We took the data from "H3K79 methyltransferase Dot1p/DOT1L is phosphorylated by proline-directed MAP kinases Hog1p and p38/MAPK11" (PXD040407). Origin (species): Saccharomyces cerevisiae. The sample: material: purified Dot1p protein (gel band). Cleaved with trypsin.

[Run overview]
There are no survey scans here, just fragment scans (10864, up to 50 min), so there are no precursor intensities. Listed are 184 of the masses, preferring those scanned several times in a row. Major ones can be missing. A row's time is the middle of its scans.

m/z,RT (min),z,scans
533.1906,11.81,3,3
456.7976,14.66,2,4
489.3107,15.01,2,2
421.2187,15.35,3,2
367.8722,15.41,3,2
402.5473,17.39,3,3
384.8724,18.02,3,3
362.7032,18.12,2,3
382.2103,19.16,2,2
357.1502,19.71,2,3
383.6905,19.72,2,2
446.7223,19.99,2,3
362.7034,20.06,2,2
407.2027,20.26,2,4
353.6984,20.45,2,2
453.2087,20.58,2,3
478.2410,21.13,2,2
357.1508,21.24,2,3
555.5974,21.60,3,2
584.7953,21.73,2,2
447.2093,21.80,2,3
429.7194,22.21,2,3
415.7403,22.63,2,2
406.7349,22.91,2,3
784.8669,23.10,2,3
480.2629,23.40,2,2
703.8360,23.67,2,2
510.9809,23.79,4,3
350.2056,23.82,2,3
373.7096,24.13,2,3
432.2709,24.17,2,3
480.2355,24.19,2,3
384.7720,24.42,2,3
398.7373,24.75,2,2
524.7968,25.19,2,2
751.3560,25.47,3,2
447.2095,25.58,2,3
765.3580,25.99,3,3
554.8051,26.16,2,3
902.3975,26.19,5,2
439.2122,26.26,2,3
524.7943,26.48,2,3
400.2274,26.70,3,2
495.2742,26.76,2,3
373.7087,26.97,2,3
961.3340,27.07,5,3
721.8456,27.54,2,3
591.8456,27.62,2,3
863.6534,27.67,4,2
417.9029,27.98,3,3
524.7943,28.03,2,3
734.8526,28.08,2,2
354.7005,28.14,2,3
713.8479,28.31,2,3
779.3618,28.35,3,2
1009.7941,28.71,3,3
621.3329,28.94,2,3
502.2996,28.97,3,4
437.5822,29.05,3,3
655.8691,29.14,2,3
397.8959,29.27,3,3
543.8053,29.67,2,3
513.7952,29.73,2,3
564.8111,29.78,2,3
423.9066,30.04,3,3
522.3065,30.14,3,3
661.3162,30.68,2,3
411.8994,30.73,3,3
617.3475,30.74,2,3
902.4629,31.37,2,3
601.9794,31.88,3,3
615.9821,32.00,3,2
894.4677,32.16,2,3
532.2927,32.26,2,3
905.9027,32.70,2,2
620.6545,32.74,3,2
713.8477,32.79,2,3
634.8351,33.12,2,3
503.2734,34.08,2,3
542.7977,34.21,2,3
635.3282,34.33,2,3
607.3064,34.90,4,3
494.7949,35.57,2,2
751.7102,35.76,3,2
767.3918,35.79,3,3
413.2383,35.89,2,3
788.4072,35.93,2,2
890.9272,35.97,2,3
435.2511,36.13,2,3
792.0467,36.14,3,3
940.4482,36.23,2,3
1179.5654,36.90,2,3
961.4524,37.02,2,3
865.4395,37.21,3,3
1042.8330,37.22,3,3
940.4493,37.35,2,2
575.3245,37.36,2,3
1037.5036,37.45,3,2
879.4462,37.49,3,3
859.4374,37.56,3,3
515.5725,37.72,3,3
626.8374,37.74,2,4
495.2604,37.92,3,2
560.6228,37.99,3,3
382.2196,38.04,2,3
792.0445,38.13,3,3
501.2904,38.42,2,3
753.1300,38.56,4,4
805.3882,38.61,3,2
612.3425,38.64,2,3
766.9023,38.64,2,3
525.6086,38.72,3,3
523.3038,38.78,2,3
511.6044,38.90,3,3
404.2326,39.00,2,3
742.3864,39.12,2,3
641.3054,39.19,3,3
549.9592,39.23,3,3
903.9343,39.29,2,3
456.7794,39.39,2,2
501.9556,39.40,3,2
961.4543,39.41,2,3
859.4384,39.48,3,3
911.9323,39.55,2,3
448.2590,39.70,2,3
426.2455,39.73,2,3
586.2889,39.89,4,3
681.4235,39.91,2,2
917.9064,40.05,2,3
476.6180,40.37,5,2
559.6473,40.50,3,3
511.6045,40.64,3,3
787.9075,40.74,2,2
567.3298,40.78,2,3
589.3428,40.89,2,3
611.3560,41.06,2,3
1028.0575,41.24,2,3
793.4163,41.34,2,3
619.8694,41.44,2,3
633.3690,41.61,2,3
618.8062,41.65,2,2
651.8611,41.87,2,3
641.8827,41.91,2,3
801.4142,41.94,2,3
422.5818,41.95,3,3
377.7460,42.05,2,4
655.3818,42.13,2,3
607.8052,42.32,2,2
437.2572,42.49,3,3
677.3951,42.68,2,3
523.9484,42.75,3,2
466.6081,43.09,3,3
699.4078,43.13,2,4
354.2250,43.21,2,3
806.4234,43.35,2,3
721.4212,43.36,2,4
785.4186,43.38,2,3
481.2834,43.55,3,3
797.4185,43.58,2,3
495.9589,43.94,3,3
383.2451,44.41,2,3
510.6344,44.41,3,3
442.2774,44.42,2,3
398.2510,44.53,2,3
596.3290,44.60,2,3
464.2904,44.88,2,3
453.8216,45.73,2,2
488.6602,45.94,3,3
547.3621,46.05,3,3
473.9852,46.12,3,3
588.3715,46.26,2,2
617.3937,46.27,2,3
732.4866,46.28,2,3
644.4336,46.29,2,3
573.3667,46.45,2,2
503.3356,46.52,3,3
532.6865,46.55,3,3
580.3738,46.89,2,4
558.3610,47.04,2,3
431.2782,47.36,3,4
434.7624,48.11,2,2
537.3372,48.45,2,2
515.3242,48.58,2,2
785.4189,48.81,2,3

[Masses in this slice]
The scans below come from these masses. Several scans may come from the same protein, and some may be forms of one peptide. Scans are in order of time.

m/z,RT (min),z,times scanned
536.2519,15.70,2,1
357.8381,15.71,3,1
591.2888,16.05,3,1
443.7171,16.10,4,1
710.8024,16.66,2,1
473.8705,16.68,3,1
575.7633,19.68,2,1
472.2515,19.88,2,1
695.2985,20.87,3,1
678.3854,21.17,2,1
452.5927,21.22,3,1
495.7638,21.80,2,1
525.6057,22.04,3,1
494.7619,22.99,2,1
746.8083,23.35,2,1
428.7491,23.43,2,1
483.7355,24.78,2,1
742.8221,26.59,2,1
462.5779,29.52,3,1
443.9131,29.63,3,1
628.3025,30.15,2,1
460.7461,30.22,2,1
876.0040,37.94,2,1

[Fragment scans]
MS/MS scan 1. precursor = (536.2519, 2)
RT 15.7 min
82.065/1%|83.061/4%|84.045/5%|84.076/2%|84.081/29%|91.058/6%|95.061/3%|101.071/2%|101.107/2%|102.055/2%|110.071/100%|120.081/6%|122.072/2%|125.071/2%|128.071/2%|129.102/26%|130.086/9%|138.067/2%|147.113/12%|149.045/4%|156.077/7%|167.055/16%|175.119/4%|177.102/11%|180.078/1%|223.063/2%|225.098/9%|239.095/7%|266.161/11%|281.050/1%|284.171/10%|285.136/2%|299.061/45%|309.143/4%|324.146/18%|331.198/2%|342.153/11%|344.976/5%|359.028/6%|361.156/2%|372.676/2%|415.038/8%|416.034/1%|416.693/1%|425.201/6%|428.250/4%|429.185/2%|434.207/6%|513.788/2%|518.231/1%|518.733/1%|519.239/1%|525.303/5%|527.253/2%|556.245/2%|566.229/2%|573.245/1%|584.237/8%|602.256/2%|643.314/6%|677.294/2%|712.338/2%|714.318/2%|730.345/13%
Peak annotations:
| m/z | ion |
|---|---|
| 147.113 | y_1 +K |
| 284.171 | y_2 +H |
| 643.314 | y_6 |
| 730.345 | y_7 +S |
| 434.207 | y_8²⁺ +H |
| 342.153 | b_3 +GFH |
| 429.185 | b_4 +S |
| 573.245 | b_6 +GS |
| 129.102 | y_1-H2O |
| 130.086 | y_1-NH3 |
| 266.161 | y_2-H2O |
| 285.136 | y_5-NH3²⁺ |
| 712.338 | y_7-H2O |
| 425.201 | y_8-H2O²⁺ |
| 324.146 | b_3-H2O |
| 177.102 | a_2 |
| 527.253 | prec-H2O²⁺ |
| 225.098 | int HS |
| 84.045 | Q-NH3 immonium |
| 84.081 | K-NH3 immonium |
| 101.071 | Q immonium |
| 101.107 | K immonium |
| 110.071 | H immonium |
| 120.081 | F immonium |
Leading candidate: GFHSGSSQHK (99%)
From: WD repeat-containing protein YMR102C (YMR102C, Q03177)

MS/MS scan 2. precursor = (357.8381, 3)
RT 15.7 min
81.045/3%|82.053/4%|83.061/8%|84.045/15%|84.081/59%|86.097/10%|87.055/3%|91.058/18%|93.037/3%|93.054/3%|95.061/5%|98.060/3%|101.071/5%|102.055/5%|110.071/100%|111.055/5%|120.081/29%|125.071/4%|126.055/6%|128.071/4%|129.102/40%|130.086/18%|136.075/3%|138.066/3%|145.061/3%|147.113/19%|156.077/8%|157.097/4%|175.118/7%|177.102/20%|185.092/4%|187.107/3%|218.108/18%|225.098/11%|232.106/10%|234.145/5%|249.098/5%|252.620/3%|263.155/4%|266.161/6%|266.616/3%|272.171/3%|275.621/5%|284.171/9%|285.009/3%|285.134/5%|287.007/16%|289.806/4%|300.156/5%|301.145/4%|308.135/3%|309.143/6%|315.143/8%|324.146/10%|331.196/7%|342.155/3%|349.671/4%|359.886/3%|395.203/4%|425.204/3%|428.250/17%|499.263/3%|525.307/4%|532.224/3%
The same neutral mass as scan 1, at another charge and at about the same time. The peaks in common include that scan's b_3, y_1 and y_2.
Peak annotations:
| m/z | ion |
|---|---|
| 147.113 | y_1 +K |
| 284.171 | y_2 +H |
| 499.263 | y_4 +SQ |
| 289.806 | y_8³⁺ |
| 342.155 | b_3 +GFH |
| 129.102 | y_1-H2O |
| 130.086 | y_1-NH3 |
| 266.161 | y_2-H2O |
| 395.203 | y_3-NH3 |
| 285.134 | y_5-NH3²⁺ |
| 425.204 | y_8-H2O²⁺ |
| 324.146 | b_3-H2O |
| 177.102 | a_2 |
| 84.045 | Q-NH3 immonium |
| 84.081 | K-NH3 immonium |
| 101.071 | Q immonium |
| 110.071 | H immonium |
| 120.081 | F immonium |
Leading candidate: GFHSGSSQHK (90%)
From: WD repeat-containing protein YMR102C (YMR102C, Q03177)

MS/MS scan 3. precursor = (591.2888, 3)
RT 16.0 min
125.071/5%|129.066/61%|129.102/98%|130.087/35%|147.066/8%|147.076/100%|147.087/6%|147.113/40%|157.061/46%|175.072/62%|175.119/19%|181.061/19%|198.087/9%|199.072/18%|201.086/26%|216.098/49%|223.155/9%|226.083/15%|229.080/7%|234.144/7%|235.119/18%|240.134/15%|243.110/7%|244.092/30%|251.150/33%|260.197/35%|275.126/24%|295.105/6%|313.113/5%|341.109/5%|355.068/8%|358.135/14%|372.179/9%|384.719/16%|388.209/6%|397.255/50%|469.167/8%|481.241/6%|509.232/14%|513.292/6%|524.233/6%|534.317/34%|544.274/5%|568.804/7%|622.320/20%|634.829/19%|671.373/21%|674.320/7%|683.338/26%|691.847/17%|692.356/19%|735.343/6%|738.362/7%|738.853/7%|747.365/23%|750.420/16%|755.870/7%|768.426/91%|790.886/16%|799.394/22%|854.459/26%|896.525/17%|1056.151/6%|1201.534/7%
Peak annotations:
| m/z | ion |
|---|---|
| 147.113 | y_1 +K |
| 260.197 | y_2 +L |
| 397.255 | y_3 +H |
| 534.317 | y_4 +H |
| 671.373 | y_5 +H |
| 768.426 | y_6 +P |
| 384.719 | y_6²⁺ |
| 896.525 | y_7 +K |
| 513.292 | y_8²⁺ +E |
| 634.829 | y_10²⁺ +NE |
| 691.847 | y_11²⁺ +N |
| 755.870 | y_12²⁺ +Q |
| 799.394 | y_13²⁺ +S |
| 175.072 | b_2 +SS |
| 129.102 | y_1-H2O |
| 130.087 | y_1-NH3 |
| 568.804 | y_9-H2O²⁺ |
| 683.338 | y_11-NH3²⁺ |
| 747.365 | y_12-NH3²⁺ |
| 790.886 | y_13-NH3²⁺ |
| 157.061 | b_2-H2O |
| 244.092 | b_3-H2O |
| 147.076 | a_2 |
| 198.087 | int SQ-H2O |
| 216.098 | int SQ |
| 223.155 | int HL-CO |
| 235.119 | int PH |
| 243.110 | int QN |
| 251.150 | int HL |
| 275.126 | int HH |
| 358.135 | int NNE |
| 372.179 | int PHH |
| 388.209 | int HHL |
| 622.320 | int PHHHL |
Leading candidate: SSSQNNEEKPHHHLK (99%)
From: WD repeat-containing protein YMR102C (YMR102C, Q03177)

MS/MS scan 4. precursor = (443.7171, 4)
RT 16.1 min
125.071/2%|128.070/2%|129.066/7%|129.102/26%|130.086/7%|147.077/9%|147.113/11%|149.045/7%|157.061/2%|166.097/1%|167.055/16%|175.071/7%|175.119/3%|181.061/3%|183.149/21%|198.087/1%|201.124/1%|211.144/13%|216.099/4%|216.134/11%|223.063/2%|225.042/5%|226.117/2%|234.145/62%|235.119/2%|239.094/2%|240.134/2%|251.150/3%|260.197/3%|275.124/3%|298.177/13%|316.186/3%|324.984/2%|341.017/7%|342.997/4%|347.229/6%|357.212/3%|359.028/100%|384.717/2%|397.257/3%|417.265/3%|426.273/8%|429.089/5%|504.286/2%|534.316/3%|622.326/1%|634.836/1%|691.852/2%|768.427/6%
The same neutral mass as scan 3, at another charge and at about the same time. Shared peaks include scan 3's y_1, y_2, y_3, y_4, y_6, y_6²⁺, y_10²⁺ and y_11²⁺.
Peak annotations:
| m/z | ion |
|---|---|
| 147.113 | y_1 +K |
| 260.197 | y_2 +L |
| 397.257 | y_3 +H |
| 534.316 | y_4 +H |
| 768.427 | y_6 +PH |
| 384.717 | y_6²⁺ |
| 634.836 | y_10²⁺ |
| 691.852 | y_11²⁺ +N |
| 175.071 | b_2 +SS |
| 129.102 | y_1-H2O |
| 130.086 | y_1-NH3 |
| 504.286 | y_8-H2O²⁺ |
| 157.061 | b_2-H2O |
| 147.077 | a_2 |
Leading candidate: SSSQNNEEKPHHHLK (90%)
From: WD repeat-containing protein YMR102C (YMR102C, Q03177)

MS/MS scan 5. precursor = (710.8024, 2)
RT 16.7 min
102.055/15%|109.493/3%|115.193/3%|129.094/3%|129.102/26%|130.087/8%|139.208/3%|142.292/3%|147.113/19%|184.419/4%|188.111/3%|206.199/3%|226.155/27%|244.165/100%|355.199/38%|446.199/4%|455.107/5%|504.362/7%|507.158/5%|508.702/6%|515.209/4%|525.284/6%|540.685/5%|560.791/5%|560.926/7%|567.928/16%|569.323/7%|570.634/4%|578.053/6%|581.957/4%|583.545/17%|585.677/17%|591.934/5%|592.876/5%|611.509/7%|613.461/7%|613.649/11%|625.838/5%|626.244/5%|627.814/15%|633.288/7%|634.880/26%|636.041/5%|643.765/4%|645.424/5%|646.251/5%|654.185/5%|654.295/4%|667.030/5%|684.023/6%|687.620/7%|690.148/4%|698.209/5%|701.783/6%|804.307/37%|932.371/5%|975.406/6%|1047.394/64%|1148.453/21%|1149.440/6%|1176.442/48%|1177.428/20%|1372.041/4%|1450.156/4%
Peak annotations:
| m/z | ion |
|---|---|
| 147.113 | y_1 +K |
| 244.165 | y_2 +P |
| 446.199 | b_4 |
| 804.307 | b_7 +END |
| 932.371 | b_8 +Q |
| 1047.394 | b_9 +D |
| 1176.442 | b_10 +E |
| 129.102 | y_1-H2O |
| 130.087 | y_1-NH3 |
| 226.155 | y_2-H2O |
| 355.199 | y_3-H2O |
| 701.783 | prec-NH3²⁺ |
| 102.055 | E immonium |
Leading candidate: SSDRENDQDEPK with an M+1 precursor (99%)
From: WD repeat-containing protein YMR102C (YMR102C, Q03177)

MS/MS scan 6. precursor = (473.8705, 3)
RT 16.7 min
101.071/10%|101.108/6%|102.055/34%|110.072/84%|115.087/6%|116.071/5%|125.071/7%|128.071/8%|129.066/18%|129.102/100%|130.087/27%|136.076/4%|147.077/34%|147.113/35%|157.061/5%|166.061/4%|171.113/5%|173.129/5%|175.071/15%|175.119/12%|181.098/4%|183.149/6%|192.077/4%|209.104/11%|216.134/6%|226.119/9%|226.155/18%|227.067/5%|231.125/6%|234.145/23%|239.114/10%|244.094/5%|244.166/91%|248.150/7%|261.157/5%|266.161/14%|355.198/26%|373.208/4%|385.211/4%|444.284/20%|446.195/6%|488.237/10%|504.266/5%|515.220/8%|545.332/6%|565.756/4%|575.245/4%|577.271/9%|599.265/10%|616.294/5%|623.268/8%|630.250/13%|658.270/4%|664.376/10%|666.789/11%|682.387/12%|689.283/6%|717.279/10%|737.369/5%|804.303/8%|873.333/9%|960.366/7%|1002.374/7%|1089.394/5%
Peak annotations:
| m/z | ion |
|---|---|
| 147.113 | y_1 +K |
| 244.166 | y_2 +P |
| 373.208 | y_3 +E |
| 488.237 | y_4 +D |
| 616.294 | y_5 +Q |
| 565.756 | y_9²⁺ |
| 623.268 | y_10²⁺ +D |
| 666.789 | y_11²⁺ +S |
| 175.071 | b_2 +SS |
| 446.195 | b_4 +DR |
| 575.245 | b_5 +E |
| 689.283 | b_6 +N |
| 804.303 | b_7 +D |
| 129.102 | y_1-H2O |
| 130.087 | y_1-NH3 |
| 226.155 | y_2-H2O |
| 355.198 | y_3-H2O |
| 599.265 | y_5-NH3 |
| 658.270 | y_11-NH3²⁺ |
| 157.061 | b_2-H2O |
| 147.077 | a_2 |
| 515.220 | int DREN |
| 101.071 | Q immonium |
| 101.108 | K immonium |
| 102.055 | E immonium |
Leading candidate: SSDRENDQDEPK (99%)
From: WD repeat-containing protein YMR102C (YMR102C, Q03177)

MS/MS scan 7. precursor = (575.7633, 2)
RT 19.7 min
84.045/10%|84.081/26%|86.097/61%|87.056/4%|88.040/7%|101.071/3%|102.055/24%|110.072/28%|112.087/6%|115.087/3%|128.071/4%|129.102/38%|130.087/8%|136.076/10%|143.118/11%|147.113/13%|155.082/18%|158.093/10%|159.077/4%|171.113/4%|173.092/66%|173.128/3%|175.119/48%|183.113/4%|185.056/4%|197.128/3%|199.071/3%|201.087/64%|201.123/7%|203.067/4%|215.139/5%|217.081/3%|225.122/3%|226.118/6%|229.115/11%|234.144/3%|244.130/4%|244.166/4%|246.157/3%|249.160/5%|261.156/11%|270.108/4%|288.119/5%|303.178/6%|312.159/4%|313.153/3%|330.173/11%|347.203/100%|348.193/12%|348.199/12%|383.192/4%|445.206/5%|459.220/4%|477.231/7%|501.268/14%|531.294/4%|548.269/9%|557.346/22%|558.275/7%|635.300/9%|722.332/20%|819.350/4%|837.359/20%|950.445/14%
Peak annotations:
| m/z | ion |
|---|---|
| 147.113 | y_1 +K |
| 261.156 | y_2 +N |
| 477.231 | y_4 +ES |
| 548.269 | y_5 +A |
| 635.300 | y_6 +S |
| 722.332 | y_7 +S |
| 837.359 | y_8 +D |
| 950.445 | y_9 +L |
| 201.087 | b_2 +AE |
| 129.102 | y_1-H2O |
| 130.087 | y_1-NH3 |
| 244.130 | y_2-NH3 |
| 459.220 | y_4-H2O |
| 819.350 | y_8-H2O |
| 173.092 | a_2 |
| 270.108 | int SAE-H2O |
| 288.119 | int SAE |
| 84.045 | E-H2O immonium |
| 84.081 | K-NH3 immonium |
| 86.097 | L/I immonium |
| 87.056 | N immonium |
| 88.040 | D immonium |
| 102.055 | E immonium |
Leading candidate: AELDSSAESNK (99%)
From: WD repeat-containing protein YMR102C (YMR102C, Q03177)

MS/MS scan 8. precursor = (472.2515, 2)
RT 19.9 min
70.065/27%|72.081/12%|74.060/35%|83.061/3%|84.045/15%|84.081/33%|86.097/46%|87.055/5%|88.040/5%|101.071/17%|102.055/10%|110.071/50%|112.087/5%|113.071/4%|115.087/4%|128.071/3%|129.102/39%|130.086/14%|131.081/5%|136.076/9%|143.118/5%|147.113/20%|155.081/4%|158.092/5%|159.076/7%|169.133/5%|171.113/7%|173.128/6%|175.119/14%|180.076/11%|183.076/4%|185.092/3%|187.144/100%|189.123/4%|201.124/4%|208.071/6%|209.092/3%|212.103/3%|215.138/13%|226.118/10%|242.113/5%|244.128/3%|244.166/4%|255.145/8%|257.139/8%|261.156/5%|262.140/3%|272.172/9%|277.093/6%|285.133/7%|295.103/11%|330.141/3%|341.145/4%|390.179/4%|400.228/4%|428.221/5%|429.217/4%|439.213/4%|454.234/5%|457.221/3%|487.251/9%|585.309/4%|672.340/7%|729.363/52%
Peak annotations:
| m/z | ion |
|---|---|
| 175.119 | y_1 +R |
| 272.172 | y_2 +P |
| 400.228 | y_3 +Q |
| 585.309 | y_5 +NA |
| 729.363 | y_7 +GS |
| 215.138 | b_2 +TL |
| 158.092 | y_1-NH3 |
| 255.145 | y_2-NH3 |
| 74.060 | a_1 |
| 187.144 | a_2 |
| 244.166 | a_3 |
| 143.118 | int LG-CO |
| 171.113 | int LG |
| 226.118 | int QP |
| 330.141 | int GSNA |
| 70.065 | P immonium |
| 84.045 | Q-NH3 immonium |
| 86.097 | L/I immonium |
| 87.055 | N immonium |
| 101.071 | Q immonium |
| 112.087 | R-NH3 immonium |
Leading candidate: TLGSNAQPR (99%)
From: WD repeat-containing protein YMR102C (YMR102C, Q03177)

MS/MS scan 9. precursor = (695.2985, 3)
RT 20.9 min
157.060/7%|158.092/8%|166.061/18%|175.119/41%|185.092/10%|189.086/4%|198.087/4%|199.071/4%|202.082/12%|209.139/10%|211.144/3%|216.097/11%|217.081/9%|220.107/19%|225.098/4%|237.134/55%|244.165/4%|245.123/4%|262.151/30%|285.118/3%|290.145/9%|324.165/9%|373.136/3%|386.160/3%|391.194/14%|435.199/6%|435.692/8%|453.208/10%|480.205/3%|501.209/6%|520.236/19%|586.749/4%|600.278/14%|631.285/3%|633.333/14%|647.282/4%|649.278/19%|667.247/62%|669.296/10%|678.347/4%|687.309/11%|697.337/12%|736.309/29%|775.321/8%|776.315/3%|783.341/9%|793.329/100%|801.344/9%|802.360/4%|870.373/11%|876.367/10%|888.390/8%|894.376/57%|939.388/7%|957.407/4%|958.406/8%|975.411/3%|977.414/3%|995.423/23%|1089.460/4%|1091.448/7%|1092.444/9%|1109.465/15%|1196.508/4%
Peak annotations:
| m/z | ion |
|---|---|
| 175.119 | y_1 +R |
| 262.151 | y_2 +S |
| 391.194 | y_3 +E |
| 520.236 | y_4 +E |
| 649.278 | y_5 +E |
| 736.309 | y_6 +S |
| 793.329 | y_7 +G |
| 894.376 | y_8 +T |
| 995.423 | y_9 +T |
| 1109.465 | y_10 +N |
| 1196.508 | y_11 +S |
| 237.134 | b_2 +VH |
| 324.165 | b_3 +S |
| 453.208 | b_4 +E |
| 600.278 | b_5 +F |
| 687.309 | b_6 +S |
| 801.344 | b_7 +N |
| 888.390 | b_8 +S |
| 975.411 | b_9 +S |
| 1089.460 | b_10 +N |
| 158.092 | y_1-NH3 |
| 245.123 | y_2-NH3 |
| 775.321 | y_7-H2O |
| 876.367 | y_8-H2O |
| 977.414 | y_9-H2O |
| 1091.448 | y_10-H2O |
| 1092.444 | y_10-NH3 |
| 435.199 | b_4-H2O |
| 669.296 | b_6-H2O |
| 783.341 | b_7-H2O |
| 870.373 | b_8-H2O |
| 435.692 | b_8-H2O²⁺ |
| 957.407 | b_9-H2O |
| 586.749 | b_11-H2O²⁺ |
| 209.139 | a_2 |
| 189.086 | int SE-CO |
| 198.087 | int NT-H2O |
| 199.071 | int SE-H2O |
| 202.082 | int SN |
| 216.097 | int NT |
| 217.081 | int SE |
| 225.098 | int HS |
| 501.209 | int HSEF |
Leading candidate: VHSEFSNSSNTTGSEEESR (99%)
From: WD repeat-containing protein YMR102C (YMR102C, Q03177)

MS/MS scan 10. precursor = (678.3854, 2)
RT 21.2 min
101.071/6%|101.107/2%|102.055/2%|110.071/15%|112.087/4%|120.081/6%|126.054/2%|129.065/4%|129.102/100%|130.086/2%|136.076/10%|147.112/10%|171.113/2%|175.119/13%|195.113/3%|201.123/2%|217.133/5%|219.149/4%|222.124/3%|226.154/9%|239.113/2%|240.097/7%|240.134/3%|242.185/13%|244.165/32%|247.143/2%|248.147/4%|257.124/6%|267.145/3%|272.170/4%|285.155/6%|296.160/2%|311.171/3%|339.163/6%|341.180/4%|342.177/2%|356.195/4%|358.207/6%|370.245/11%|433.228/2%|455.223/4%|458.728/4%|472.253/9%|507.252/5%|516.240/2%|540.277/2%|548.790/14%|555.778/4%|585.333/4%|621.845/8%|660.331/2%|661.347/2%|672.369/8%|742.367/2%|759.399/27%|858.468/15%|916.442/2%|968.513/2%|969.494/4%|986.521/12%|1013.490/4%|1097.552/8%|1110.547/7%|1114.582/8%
Peak annotations:
| m/z | ion |
|---|---|
| 147.112 | y_1 +K |
| 244.165 | y_2 +P |
| 358.207 | y_3 +N |
| 472.253 | y_4 +N |
| 585.333 | y_5 +L |
| 672.369 | y_6 +S |
| 759.399 | y_7 +S |
| 858.468 | y_8 +V |
| 986.521 | y_9 +Q |
| 1114.582 | y_10 +Q |
| 621.845 | y_11²⁺ +K |
| 242.185 | b_2 +IK |
| 370.245 | b_3 +Q |
| 129.102 | y_1-H2O |
| 130.086 | y_1-NH3 |
| 226.154 | y_2-H2O |
| 341.180 | y_3-NH3 |
| 455.223 | y_4-NH3 |
| 742.367 | y_7-NH3 |
| 968.513 | y_9-H2O |
| 969.494 | y_9-NH3 |
| 1097.552 | y_10-NH3 |
| 548.790 | y_10-H2O²⁺ |
| 201.123 | int SL |
| 257.124 | int QQ |
| 342.177 | int LNN |
| 101.071 | Q immonium |
| 101.107 | K immonium |
Leading candidate: IKQQVSSLNNPK (99%)
From: WD repeat-containing protein YMR102C (YMR102C, Q03177)

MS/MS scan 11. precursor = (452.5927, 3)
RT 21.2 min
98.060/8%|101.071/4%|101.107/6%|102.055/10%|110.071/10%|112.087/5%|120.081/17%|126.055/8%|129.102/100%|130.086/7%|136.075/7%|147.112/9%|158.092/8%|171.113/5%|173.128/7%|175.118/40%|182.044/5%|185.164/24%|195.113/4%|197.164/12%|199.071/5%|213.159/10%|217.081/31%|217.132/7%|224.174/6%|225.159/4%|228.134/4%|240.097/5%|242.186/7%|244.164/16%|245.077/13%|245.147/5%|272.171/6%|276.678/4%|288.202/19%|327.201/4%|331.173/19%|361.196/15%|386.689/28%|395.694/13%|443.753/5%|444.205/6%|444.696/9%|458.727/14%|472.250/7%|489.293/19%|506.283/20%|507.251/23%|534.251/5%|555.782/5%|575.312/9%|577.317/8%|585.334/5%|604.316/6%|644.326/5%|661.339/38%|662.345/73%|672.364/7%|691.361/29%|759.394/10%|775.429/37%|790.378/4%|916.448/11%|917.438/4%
Same neutral mass as scan 10, at another charge and at about the same time. The peaks in common include that scan's b_2, y_1, y_2, y_4, y_5, y_6 and y_7.
Peak annotations:
| m/z | ion |
|---|---|
| 147.112 | y_1 +K |
| 244.164 | y_2 +P |
| 472.250 | y_4 +NN |
| 585.334 | y_5 +L |
| 672.364 | y_6 +S |
| 759.394 | y_7 +S |
| 242.186 | b_2 +IK |
| 129.102 | y_1-H2O |
| 130.086 | y_1-NH3 |
| 224.174 | b_2-H2O |
| 225.159 | b_2-NH3 |
| 101.071 | Q immonium |
| 101.107 | K immonium |
Leading candidate: IKQQVSSLNNPK (90%)
From: WD repeat-containing protein YMR102C (YMR102C, Q03177)
Probably co-isolated: DEGDKWR (2+), giving y_1 175.118, b_2 245.077, y_2 361.196, y_3 489.293, y_4 604.316, y_5 661.339, y_6 790.378

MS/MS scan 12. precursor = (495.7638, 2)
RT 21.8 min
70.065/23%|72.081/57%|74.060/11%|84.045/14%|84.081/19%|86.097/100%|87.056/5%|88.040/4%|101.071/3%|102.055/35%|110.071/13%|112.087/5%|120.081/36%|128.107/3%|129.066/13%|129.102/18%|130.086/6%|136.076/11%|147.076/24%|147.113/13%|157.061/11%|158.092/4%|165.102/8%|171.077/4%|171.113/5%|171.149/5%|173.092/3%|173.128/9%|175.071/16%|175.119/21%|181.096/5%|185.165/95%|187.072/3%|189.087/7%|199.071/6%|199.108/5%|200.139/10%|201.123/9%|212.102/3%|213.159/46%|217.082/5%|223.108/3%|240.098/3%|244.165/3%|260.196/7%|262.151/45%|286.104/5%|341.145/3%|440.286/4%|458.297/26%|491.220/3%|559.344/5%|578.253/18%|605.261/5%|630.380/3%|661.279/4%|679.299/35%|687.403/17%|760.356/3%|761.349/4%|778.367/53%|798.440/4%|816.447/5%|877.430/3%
Peak annotations:
| m/z | ion |
|---|---|
| 175.119 | y_1 +R |
| 262.151 | y_2 +S |
| 491.220 | y_4 +ND |
| 578.253 | y_5 +S |
| 679.299 | y_6 +T |
| 778.367 | y_7 +V |
| 877.430 | y_8 +V |
| 213.159 | b_2 +LV |
| 158.092 | y_1-NH3 |
| 760.356 | y_7-H2O |
| 185.165 | a_2 |
| 171.077 | int TS-H2O |
| 173.128 | int VT-CO |
| 189.087 | int TS |
| 201.123 | int VT |
| 72.081 | V immonium |
| 74.060 | T immonium |
| 86.097 | L/I immonium |
| 87.056 | N immonium |
| 88.040 | D immonium |
| 112.087 | R-NH3 immonium |
Leading candidate: LVVTSNDSR (99%)
From: WD repeat-containing protein YMR102C (YMR102C, Q03177)

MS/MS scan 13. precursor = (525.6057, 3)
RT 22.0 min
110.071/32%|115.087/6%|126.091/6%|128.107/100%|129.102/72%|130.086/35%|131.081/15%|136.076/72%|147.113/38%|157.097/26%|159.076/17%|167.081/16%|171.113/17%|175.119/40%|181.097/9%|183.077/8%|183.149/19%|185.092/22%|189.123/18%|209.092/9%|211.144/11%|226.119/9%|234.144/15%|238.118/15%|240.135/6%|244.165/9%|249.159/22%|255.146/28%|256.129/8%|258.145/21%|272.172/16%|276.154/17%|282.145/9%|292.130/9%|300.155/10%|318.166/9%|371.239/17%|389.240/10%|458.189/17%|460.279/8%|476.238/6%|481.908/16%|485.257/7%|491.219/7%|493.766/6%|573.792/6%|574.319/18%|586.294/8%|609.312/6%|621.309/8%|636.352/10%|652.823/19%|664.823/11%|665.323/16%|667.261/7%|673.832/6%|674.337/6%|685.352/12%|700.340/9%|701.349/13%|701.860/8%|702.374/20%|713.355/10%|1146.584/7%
Peak annotations: -
Leading candidate: none found

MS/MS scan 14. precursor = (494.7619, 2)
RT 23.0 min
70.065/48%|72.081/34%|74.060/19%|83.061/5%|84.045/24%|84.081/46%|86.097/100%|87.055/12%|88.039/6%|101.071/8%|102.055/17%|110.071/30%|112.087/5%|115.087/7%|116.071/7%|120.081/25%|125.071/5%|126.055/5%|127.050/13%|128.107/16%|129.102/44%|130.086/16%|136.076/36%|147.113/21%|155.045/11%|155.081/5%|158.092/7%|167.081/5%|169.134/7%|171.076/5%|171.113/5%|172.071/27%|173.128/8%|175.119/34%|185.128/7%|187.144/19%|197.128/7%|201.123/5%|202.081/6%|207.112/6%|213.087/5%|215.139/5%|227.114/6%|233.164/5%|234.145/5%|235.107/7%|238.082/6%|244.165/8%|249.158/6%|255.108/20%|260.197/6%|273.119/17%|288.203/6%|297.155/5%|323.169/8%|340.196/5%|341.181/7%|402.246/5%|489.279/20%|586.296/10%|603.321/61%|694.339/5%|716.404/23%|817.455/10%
Peak annotations:
| m/z | ion |
|---|---|
| 175.119 | y_1 +R |
| 288.203 | y_2 +L |
| 402.246 | y_3 +N |
| 489.279 | y_4 +S |
| 603.321 | y_5 +N |
| 716.404 | y_6 +L |
| 817.455 | y_7 +T |
| 172.071 | b_2 +GN |
| 273.119 | b_3 +T |
| 158.092 | y_1-NH3 |
| 586.296 | y_5-NH3 |
| 155.045 | b_2-NH3 |
| 255.108 | b_3-H2O |
| 74.060 | T immonium |
| 86.097 | L/I immonium |
| 87.055 | N immonium |
| 112.087 | R-NH3 immonium |
Leading candidate: GNTLNSNLR (99%)
From: WD repeat-containing protein YMR102C (YMR102C, Q03177)

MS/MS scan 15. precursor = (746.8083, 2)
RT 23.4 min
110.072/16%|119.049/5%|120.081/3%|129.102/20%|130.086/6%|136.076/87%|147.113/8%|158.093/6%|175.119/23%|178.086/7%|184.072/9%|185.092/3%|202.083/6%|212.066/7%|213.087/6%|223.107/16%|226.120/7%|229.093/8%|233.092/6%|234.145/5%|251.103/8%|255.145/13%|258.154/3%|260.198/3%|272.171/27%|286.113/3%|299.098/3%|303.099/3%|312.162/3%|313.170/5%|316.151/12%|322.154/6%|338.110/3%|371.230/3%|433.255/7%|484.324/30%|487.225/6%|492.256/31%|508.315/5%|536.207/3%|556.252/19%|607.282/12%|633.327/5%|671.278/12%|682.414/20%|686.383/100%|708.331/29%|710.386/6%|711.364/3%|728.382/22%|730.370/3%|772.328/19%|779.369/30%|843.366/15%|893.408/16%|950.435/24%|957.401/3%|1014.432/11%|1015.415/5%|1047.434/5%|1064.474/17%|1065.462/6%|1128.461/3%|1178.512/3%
Peak annotations:
| m/z | ion |
|---|---|
| 175.119 | y_1 +R |
| 322.154 | y_2 +M[Oxidation] |
| 556.252 | y_4 +SF |
| 671.278 | y_5 +D |
| 772.328 | y_6 +T |
| 843.366 | y_7 +A |
| 957.401 | y_8 +N |
| 1014.432 | y_9 +G |
| 1128.461 | y_10 +N |
| 251.103 | b_2 +YS |
| 536.207 | b_5 +NNG |
| 158.093 | y_1-NH3 |
| 258.154 | y_2-CH4SO |
| 492.256 | y_4-CH4SO |
| 607.282 | y_5-CH4SO |
| 708.331 | y_6-CH4SO |
| 779.369 | y_7-CH4SO |
| 893.408 | y_8-CH4SO |
| 950.435 | y_9-CH4SO |
| 1064.474 | y_10-CH4SO |
| 1178.512 | y_11-CH4SO |
| 233.092 | b_2-H2O |
| 223.107 | a_2 |
| 286.113 | int NNG |
| 120.081 | F immonium |
| 136.076 | Y immonium |
Leading candidate: YSNNGNATDSFM[Oxidation]R (99%)
From: WD repeat-containing protein YMR102C (YMR102C, Q03177)

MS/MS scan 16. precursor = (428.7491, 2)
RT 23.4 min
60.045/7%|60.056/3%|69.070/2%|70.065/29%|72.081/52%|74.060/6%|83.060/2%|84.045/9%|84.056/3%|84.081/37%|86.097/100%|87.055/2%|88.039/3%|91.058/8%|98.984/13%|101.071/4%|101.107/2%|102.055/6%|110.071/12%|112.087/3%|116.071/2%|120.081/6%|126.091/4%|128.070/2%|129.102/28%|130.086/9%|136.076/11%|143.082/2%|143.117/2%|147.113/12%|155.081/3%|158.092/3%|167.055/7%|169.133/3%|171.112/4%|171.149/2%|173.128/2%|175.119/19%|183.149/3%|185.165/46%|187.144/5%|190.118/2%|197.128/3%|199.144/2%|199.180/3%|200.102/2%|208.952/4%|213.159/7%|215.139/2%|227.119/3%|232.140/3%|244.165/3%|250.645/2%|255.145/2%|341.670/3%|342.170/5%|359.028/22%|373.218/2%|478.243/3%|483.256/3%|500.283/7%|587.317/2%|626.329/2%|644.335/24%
Peak annotations:
| m/z | ion |
|---|---|
| 175.119 | y_1 +R |
| 500.283 | y_4 +PVE |
| 250.645 | y_4²⁺ |
| 587.317 | y_5 +S |
| 644.335 | y_6 +G |
| 213.159 | b_2 +VI |
| 158.092 | y_1-NH3 |
| 483.256 | y_4-NH3 |
| 626.329 | y_6-H2O |
| 185.165 | a_2 |
| 143.117 | int IG-CO |
| 169.133 | int PV-CO |
| 171.112 | int IG |
| 197.128 | int PV |
| 60.045 | S immonium |
| 70.065 | P immonium |
| 72.081 | V immonium |
| 84.045 | E-H2O immonium |
| 86.097 | L/I immonium |
| 102.055 | E immonium |
| 112.087 | R-NH3 immonium |
Leading candidate: VIGSPVER (50%); another sequence or form (50%)
From: WD repeat-containing protein YMR102C (YMR102C, Q03177), if the peptide is right

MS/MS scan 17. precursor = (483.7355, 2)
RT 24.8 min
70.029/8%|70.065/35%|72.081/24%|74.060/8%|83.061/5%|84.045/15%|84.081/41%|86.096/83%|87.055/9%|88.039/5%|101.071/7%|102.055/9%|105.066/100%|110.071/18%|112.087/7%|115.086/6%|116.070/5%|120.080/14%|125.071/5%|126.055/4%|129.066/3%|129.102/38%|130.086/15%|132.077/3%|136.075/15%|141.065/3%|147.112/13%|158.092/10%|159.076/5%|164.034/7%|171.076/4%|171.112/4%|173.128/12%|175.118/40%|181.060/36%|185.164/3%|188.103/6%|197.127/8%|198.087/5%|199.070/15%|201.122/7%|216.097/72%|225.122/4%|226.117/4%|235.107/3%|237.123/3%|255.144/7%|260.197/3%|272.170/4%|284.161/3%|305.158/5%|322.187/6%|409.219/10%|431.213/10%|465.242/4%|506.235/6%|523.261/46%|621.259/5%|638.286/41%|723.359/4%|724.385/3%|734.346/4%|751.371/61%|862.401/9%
Peak annotations:
| m/z | ion |
|---|---|
| 175.118 | y_1 +R |
| 322.187 | y_2 +F |
| 409.219 | y_3 +S |
| 523.261 | y_4 +N |
| 638.286 | y_5 +D |
| 751.371 | y_6 +L |
| 216.097 | b_2 +SQ |
| 158.092 | y_1-NH3 |
| 305.158 | y_2-NH3 |
| 506.235 | y_4-NH3 |
| 621.259 | y_5-NH3 |
| 734.346 | y_6-NH3 |
| 862.401 | y_7-NH3 |
| 431.213 | y_7-H2O²⁺ |
| 198.087 | b_2-H2O |
| 199.070 | b_2-NH3 |
| 188.103 | a_2 |
| 235.107 | int SF |
| 84.045 | Q-NH3 immonium |
| 86.096 | L/I immonium |
| 87.055 | N immonium |
| 88.039 | D immonium |
| 101.071 | Q immonium |
| 112.087 | R-NH3 immonium |
| 120.080 | F immonium |
Leading candidate: SQLDNSFR (99%)
From: WD repeat-containing protein YMR102C (YMR102C, Q03177)

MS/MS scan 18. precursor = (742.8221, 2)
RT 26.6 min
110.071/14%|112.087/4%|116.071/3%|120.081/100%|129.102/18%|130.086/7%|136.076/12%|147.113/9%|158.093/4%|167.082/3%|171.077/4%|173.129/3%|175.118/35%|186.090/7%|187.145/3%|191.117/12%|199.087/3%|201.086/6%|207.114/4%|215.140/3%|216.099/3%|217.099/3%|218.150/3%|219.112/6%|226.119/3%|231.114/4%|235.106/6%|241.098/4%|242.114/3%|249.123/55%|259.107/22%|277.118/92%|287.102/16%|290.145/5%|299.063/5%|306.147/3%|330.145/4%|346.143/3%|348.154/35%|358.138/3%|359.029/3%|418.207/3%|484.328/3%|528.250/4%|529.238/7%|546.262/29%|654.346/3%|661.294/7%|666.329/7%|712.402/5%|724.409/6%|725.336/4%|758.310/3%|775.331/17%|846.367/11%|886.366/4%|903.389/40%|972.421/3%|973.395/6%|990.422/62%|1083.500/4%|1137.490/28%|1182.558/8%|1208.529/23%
Peak annotations:
| m/z | ion |
|---|---|
| 175.118 | y_1 +R |
| 290.145 | y_2 +D |
| 418.207 | y_3 +Q |
| 546.262 | y_4 +Q |
| 661.294 | y_5 +D |
| 775.331 | y_6 +N |
| 846.367 | y_7 +A |
| 903.389 | y_8 +G |
| 990.422 | y_9 +S |
| 1137.490 | y_10 +F |
| 1208.529 | y_11 +A |
| 277.118 | b_2 +FE |
| 348.154 | b_3 +A |
| 158.093 | y_1-NH3 |
| 528.250 | y_4-H2O |
| 529.238 | y_4-NH3 |
| 758.310 | y_6-NH3 |
| 886.366 | y_8-NH3 |
| 973.395 | y_9-NH3 |
| 259.107 | b_2-H2O |
| 330.145 | b_3-H2O |
| 249.123 | a_2 |
| 191.117 | int AF-CO |
| 201.086 | int EA |
| 207.114 | int FS-CO |
| 216.099 | int SGA |
| 219.112 | int AF |
| 235.106 | int FS |
| 306.147 | int AFS |
| 112.087 | R-NH3 immonium |
| 120.081 | F immonium |
Leading candidate: FEAFSGANDQQDR (99%)
From: WD repeat-containing protein YMR102C (YMR102C, Q03177)

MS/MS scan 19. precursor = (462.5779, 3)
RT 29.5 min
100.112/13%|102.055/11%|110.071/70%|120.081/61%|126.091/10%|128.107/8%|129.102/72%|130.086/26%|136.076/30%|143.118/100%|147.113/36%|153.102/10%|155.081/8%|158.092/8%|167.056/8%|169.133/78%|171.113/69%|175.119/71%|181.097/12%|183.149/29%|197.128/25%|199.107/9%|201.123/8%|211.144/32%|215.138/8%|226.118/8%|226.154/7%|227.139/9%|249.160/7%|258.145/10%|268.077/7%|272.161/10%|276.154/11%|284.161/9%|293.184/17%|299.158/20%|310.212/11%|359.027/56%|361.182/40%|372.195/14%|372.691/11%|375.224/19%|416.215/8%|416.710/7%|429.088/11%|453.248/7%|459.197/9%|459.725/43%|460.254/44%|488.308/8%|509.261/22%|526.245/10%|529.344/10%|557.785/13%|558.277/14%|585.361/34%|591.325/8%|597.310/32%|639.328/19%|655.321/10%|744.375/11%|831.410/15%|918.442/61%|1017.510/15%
Peak annotations:
| m/z | ion |
|---|---|
| 175.119 | y_1 +R |
| 361.182 | y_3 +AD |
| 181.097 | y_3²⁺ |
| 460.254 | y_4 +V |
| 597.310 | y_5 +H |
| 299.158 | y_5²⁺ |
| 744.375 | y_6 +F |
| 372.691 | y_6²⁺ |
| 831.410 | y_7 +S |
| 918.442 | y_8 +S |
| 459.725 | y_8²⁺ |
| 1017.510 | y_9 +V |
| 509.261 | y_9²⁺ |
| 557.785 | y_10²⁺ +P |
| 372.195 | y_10³⁺ |
| 171.113 | b_2 +GL |
| 272.161 | b_3 +T |
| 158.092 | y_1-NH3 |
| 153.102 | b_2-H2O |
| 143.118 | a_2 |
| 169.133 | int PV-CO |
| 197.128 | int PV |
| 199.107 | int TP |
| 215.138 | int LT |
| 284.161 | int PVS |
| 459.197 | int SSFH |
| 655.321 | int PVSSFH |
| 110.071 | H immonium |
| 120.081 | F immonium |
Leading candidate: GLTPVSSFHVADR (99%)
From: WD repeat-containing protein YMR102C (YMR102C, Q03177)

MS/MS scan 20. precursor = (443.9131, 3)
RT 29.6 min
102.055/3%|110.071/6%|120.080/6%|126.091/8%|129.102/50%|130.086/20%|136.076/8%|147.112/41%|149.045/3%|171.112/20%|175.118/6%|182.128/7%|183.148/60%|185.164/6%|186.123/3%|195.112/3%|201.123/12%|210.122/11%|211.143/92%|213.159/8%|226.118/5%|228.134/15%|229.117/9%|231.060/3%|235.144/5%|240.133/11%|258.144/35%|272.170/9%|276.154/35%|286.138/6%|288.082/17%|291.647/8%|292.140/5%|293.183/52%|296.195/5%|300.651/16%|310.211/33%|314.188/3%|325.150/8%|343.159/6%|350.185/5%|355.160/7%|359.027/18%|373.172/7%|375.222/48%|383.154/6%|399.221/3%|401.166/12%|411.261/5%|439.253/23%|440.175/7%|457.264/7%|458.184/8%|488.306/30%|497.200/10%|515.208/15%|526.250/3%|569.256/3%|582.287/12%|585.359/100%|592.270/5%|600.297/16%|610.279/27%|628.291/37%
Peak annotations:
| m/z | ion |
|---|---|
| 147.112 | y_1 +K |
| 276.154 | y_2 +E |
| 375.222 | y_3 +V |
| 488.306 | y_4 +I |
| 600.297 | b_5 |
| 300.651 | b_5²⁺ |
| 129.102 | y_1-H2O |
| 130.086 | y_1-NH3 |
| 258.144 | y_2-H2O |
| 582.287 | b_5-H2O |
| 291.647 | b_5-H2O²⁺ |
| 292.140 | b_5-NH3²⁺ |
| 102.055 | E immonium |
Leading candidate: LENKDLEIVEK (98%)
From: U3 small nucleolar RNA-associated protein 20 (UTP20, P35194)

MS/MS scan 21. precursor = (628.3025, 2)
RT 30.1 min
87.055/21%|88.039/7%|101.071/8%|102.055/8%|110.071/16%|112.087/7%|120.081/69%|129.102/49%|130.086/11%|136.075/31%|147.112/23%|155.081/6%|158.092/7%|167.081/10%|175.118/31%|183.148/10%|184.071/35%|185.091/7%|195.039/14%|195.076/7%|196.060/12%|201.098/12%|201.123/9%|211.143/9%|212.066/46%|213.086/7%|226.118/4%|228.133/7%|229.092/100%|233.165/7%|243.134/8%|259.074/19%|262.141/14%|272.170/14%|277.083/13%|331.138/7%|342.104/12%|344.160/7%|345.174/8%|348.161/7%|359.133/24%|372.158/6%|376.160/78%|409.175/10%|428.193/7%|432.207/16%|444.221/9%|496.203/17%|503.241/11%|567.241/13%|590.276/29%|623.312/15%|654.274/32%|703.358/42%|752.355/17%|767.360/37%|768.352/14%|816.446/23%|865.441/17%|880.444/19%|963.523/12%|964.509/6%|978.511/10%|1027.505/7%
Peak annotations:
| m/z | ion |
|---|---|
| 147.112 | y_1 +K |
| 262.141 | y_2 +D |
| 409.175 | y_3 +M[Oxidation] |
| 496.203 | y_4 +S |
| 567.241 | y_5 +A |
| 654.274 | y_6 +S |
| 767.360 | y_7 +L |
| 880.444 | y_8 +I |
| 1027.505 | y_9 +F |
| 229.092 | b_2 +NN |
| 376.160 | b_3 +F |
| 129.102 | y_1-H2O |
| 130.086 | y_1-NH3 |
| 345.174 | y_3-CH4SO |
| 503.241 | y_5-CH4SO |
| 590.276 | y_6-CH4SO |
| 703.358 | y_7-CH4SO |
| 816.446 | y_8-CH4SO |
| 432.207 | y_8-NH3²⁺ |
| 212.066 | b_2-NH3 |
| 359.133 | b_3-NH3 |
| 87.055 | a_1 |
| 201.098 | a_2 |
| 348.161 | a_3 |
| 201.123 | int LS |
| 88.039 | D immonium |
| 120.081 | F immonium |
Leading candidate: NNFILSASM[Oxidation]DK (99%)
From: WD repeat-containing protein YMR102C (YMR102C, Q03177)

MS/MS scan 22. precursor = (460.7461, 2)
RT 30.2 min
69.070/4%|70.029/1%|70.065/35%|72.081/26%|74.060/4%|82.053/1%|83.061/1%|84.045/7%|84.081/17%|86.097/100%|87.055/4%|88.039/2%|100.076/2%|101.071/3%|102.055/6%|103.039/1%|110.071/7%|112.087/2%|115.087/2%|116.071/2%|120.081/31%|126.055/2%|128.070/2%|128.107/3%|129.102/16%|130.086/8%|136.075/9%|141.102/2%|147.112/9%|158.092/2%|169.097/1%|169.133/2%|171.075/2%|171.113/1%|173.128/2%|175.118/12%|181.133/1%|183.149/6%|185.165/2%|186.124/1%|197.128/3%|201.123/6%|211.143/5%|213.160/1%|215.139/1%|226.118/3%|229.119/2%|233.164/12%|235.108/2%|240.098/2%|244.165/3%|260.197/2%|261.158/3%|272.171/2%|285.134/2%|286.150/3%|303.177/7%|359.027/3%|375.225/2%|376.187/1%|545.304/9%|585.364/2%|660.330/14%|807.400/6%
Peak annotations:
| m/z | ion |
|---|---|
| 175.118 | y_1 +R |
| 303.177 | y_2 +Q |
| 545.304 | y_4 +LE |
| 660.330 | y_5 +D |
| 807.400 | y_6 +F |
| 261.158 | b_2 +IF |
| 376.187 | b_3 +D |
| 158.092 | y_1-NH3 |
| 286.150 | y_2-NH3 |
| 233.164 | a_2 |
| 201.123 | int DL-CO |
| 229.119 | int DL |
| 84.045 | E-H2O immonium |
| 86.097 | L/I immonium |
| 88.039 | D immonium |
| 101.071 | Q immonium |
| 102.055 | E immonium |
| 112.087 | R-NH3 immonium |
| 120.081 | F immonium |
Leading candidate: IFDLEQR (99%)
From: WD repeat-containing protein YMR102C (YMR102C, Q03177)

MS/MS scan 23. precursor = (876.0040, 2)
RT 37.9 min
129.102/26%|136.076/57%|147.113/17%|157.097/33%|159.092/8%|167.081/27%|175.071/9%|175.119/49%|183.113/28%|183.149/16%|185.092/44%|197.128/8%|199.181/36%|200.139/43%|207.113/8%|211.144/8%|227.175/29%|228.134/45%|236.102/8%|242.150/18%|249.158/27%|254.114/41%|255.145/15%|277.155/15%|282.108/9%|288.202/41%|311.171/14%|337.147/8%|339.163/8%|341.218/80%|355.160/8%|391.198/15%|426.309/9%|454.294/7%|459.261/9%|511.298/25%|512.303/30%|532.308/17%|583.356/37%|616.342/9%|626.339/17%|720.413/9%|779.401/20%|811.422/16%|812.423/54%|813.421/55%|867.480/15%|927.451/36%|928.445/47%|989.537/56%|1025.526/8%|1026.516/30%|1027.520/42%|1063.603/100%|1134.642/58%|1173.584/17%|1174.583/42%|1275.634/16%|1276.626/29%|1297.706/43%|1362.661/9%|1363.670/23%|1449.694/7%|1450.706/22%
Peak annotations:
| m/z | ion |
|---|---|
| 175.119 | y_1 +R |
| 288.202 | y_2 +L |
| 583.356 | y_5 +PTP |
| 720.413 | y_6 +H |
| 867.480 | y_7 +F |
| 1063.603 | y_9 +PV |
| 532.308 | y_9²⁺ |
| 1134.642 | y_10 +A |
| 1297.706 | y_11 +Y |
| 227.175 | b_2 +LL |
| 341.218 | b_3 +N |
| 199.181 | a_2 |
| 391.198 | int NLY |
| 136.076 | Y immonium |
Leading candidate: LLNLYAPVFHPTPLR (99%)
From: WD repeat-containing protein YMR102C (YMR102C, Q03177)

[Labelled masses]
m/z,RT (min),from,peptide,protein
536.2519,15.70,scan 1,GFHSGSSQHK,YMR102C
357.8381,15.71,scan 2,GFHSGSSQHK,YMR102C
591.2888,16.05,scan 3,SSSQNNEEKPHHHLK,YMR102C
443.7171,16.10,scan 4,SSSQNNEEKPHHHLK,YMR102C
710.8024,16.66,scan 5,SSDRENDQDEPK with an M+1 precursor,YMR102C
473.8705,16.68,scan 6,SSDRENDQDEPK,YMR102C
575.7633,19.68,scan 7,AELDSSAESNK,YMR102C
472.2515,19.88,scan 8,TLGSNAQPR,YMR102C
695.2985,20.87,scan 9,VHSEFSNSSNTTGSEEESR,YMR102C
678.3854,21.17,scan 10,IKQQVSSLNNPK,YMR102C
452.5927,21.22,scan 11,IKQQVSSLNNPK,YMR102C
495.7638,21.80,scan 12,LVVTSNDSR,YMR102C
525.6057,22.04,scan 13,unknown,-
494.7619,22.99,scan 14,GNTLNSNLR,YMR102C
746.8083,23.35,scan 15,YSNNGNATDSFM[Oxidation]R,YMR102C
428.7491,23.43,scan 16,VIGSPVER (only a guess),"YMR102C, if the peptide is right"
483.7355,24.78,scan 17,SQLDNSFR,YMR102C
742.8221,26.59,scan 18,FEAFSGANDQQDR,YMR102C
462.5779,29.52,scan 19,GLTPVSSFHVADR,YMR102C
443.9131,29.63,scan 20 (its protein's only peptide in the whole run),LENKDLEIVEK,UTP20 (rests on one peptide)
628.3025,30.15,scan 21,NNFILSASM[Oxidation]DK,YMR102C
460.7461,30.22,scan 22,IFDLEQR,YMR102C
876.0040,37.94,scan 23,LLNLYAPVFHPTPLR,YMR102C

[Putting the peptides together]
- Scans 1, 2, 3, 4, 5, 6, 7, 8, 9, 10, 11, 12, 14, 15, 17, 18, 19, 21, 22 and 23: 16 peptides of WD repeat-containing protein YMR102C (YMR102C, Q03177). These scans cover residues 14-32, 80-92, 100-108, 210-220, 229-240, 258-272, 289-299, 392-404, 436-452, 455-461, 469-478, 506-517, 540-554, 762-770 and 807-819 of its 834 residues. Scan 16 may belong here too.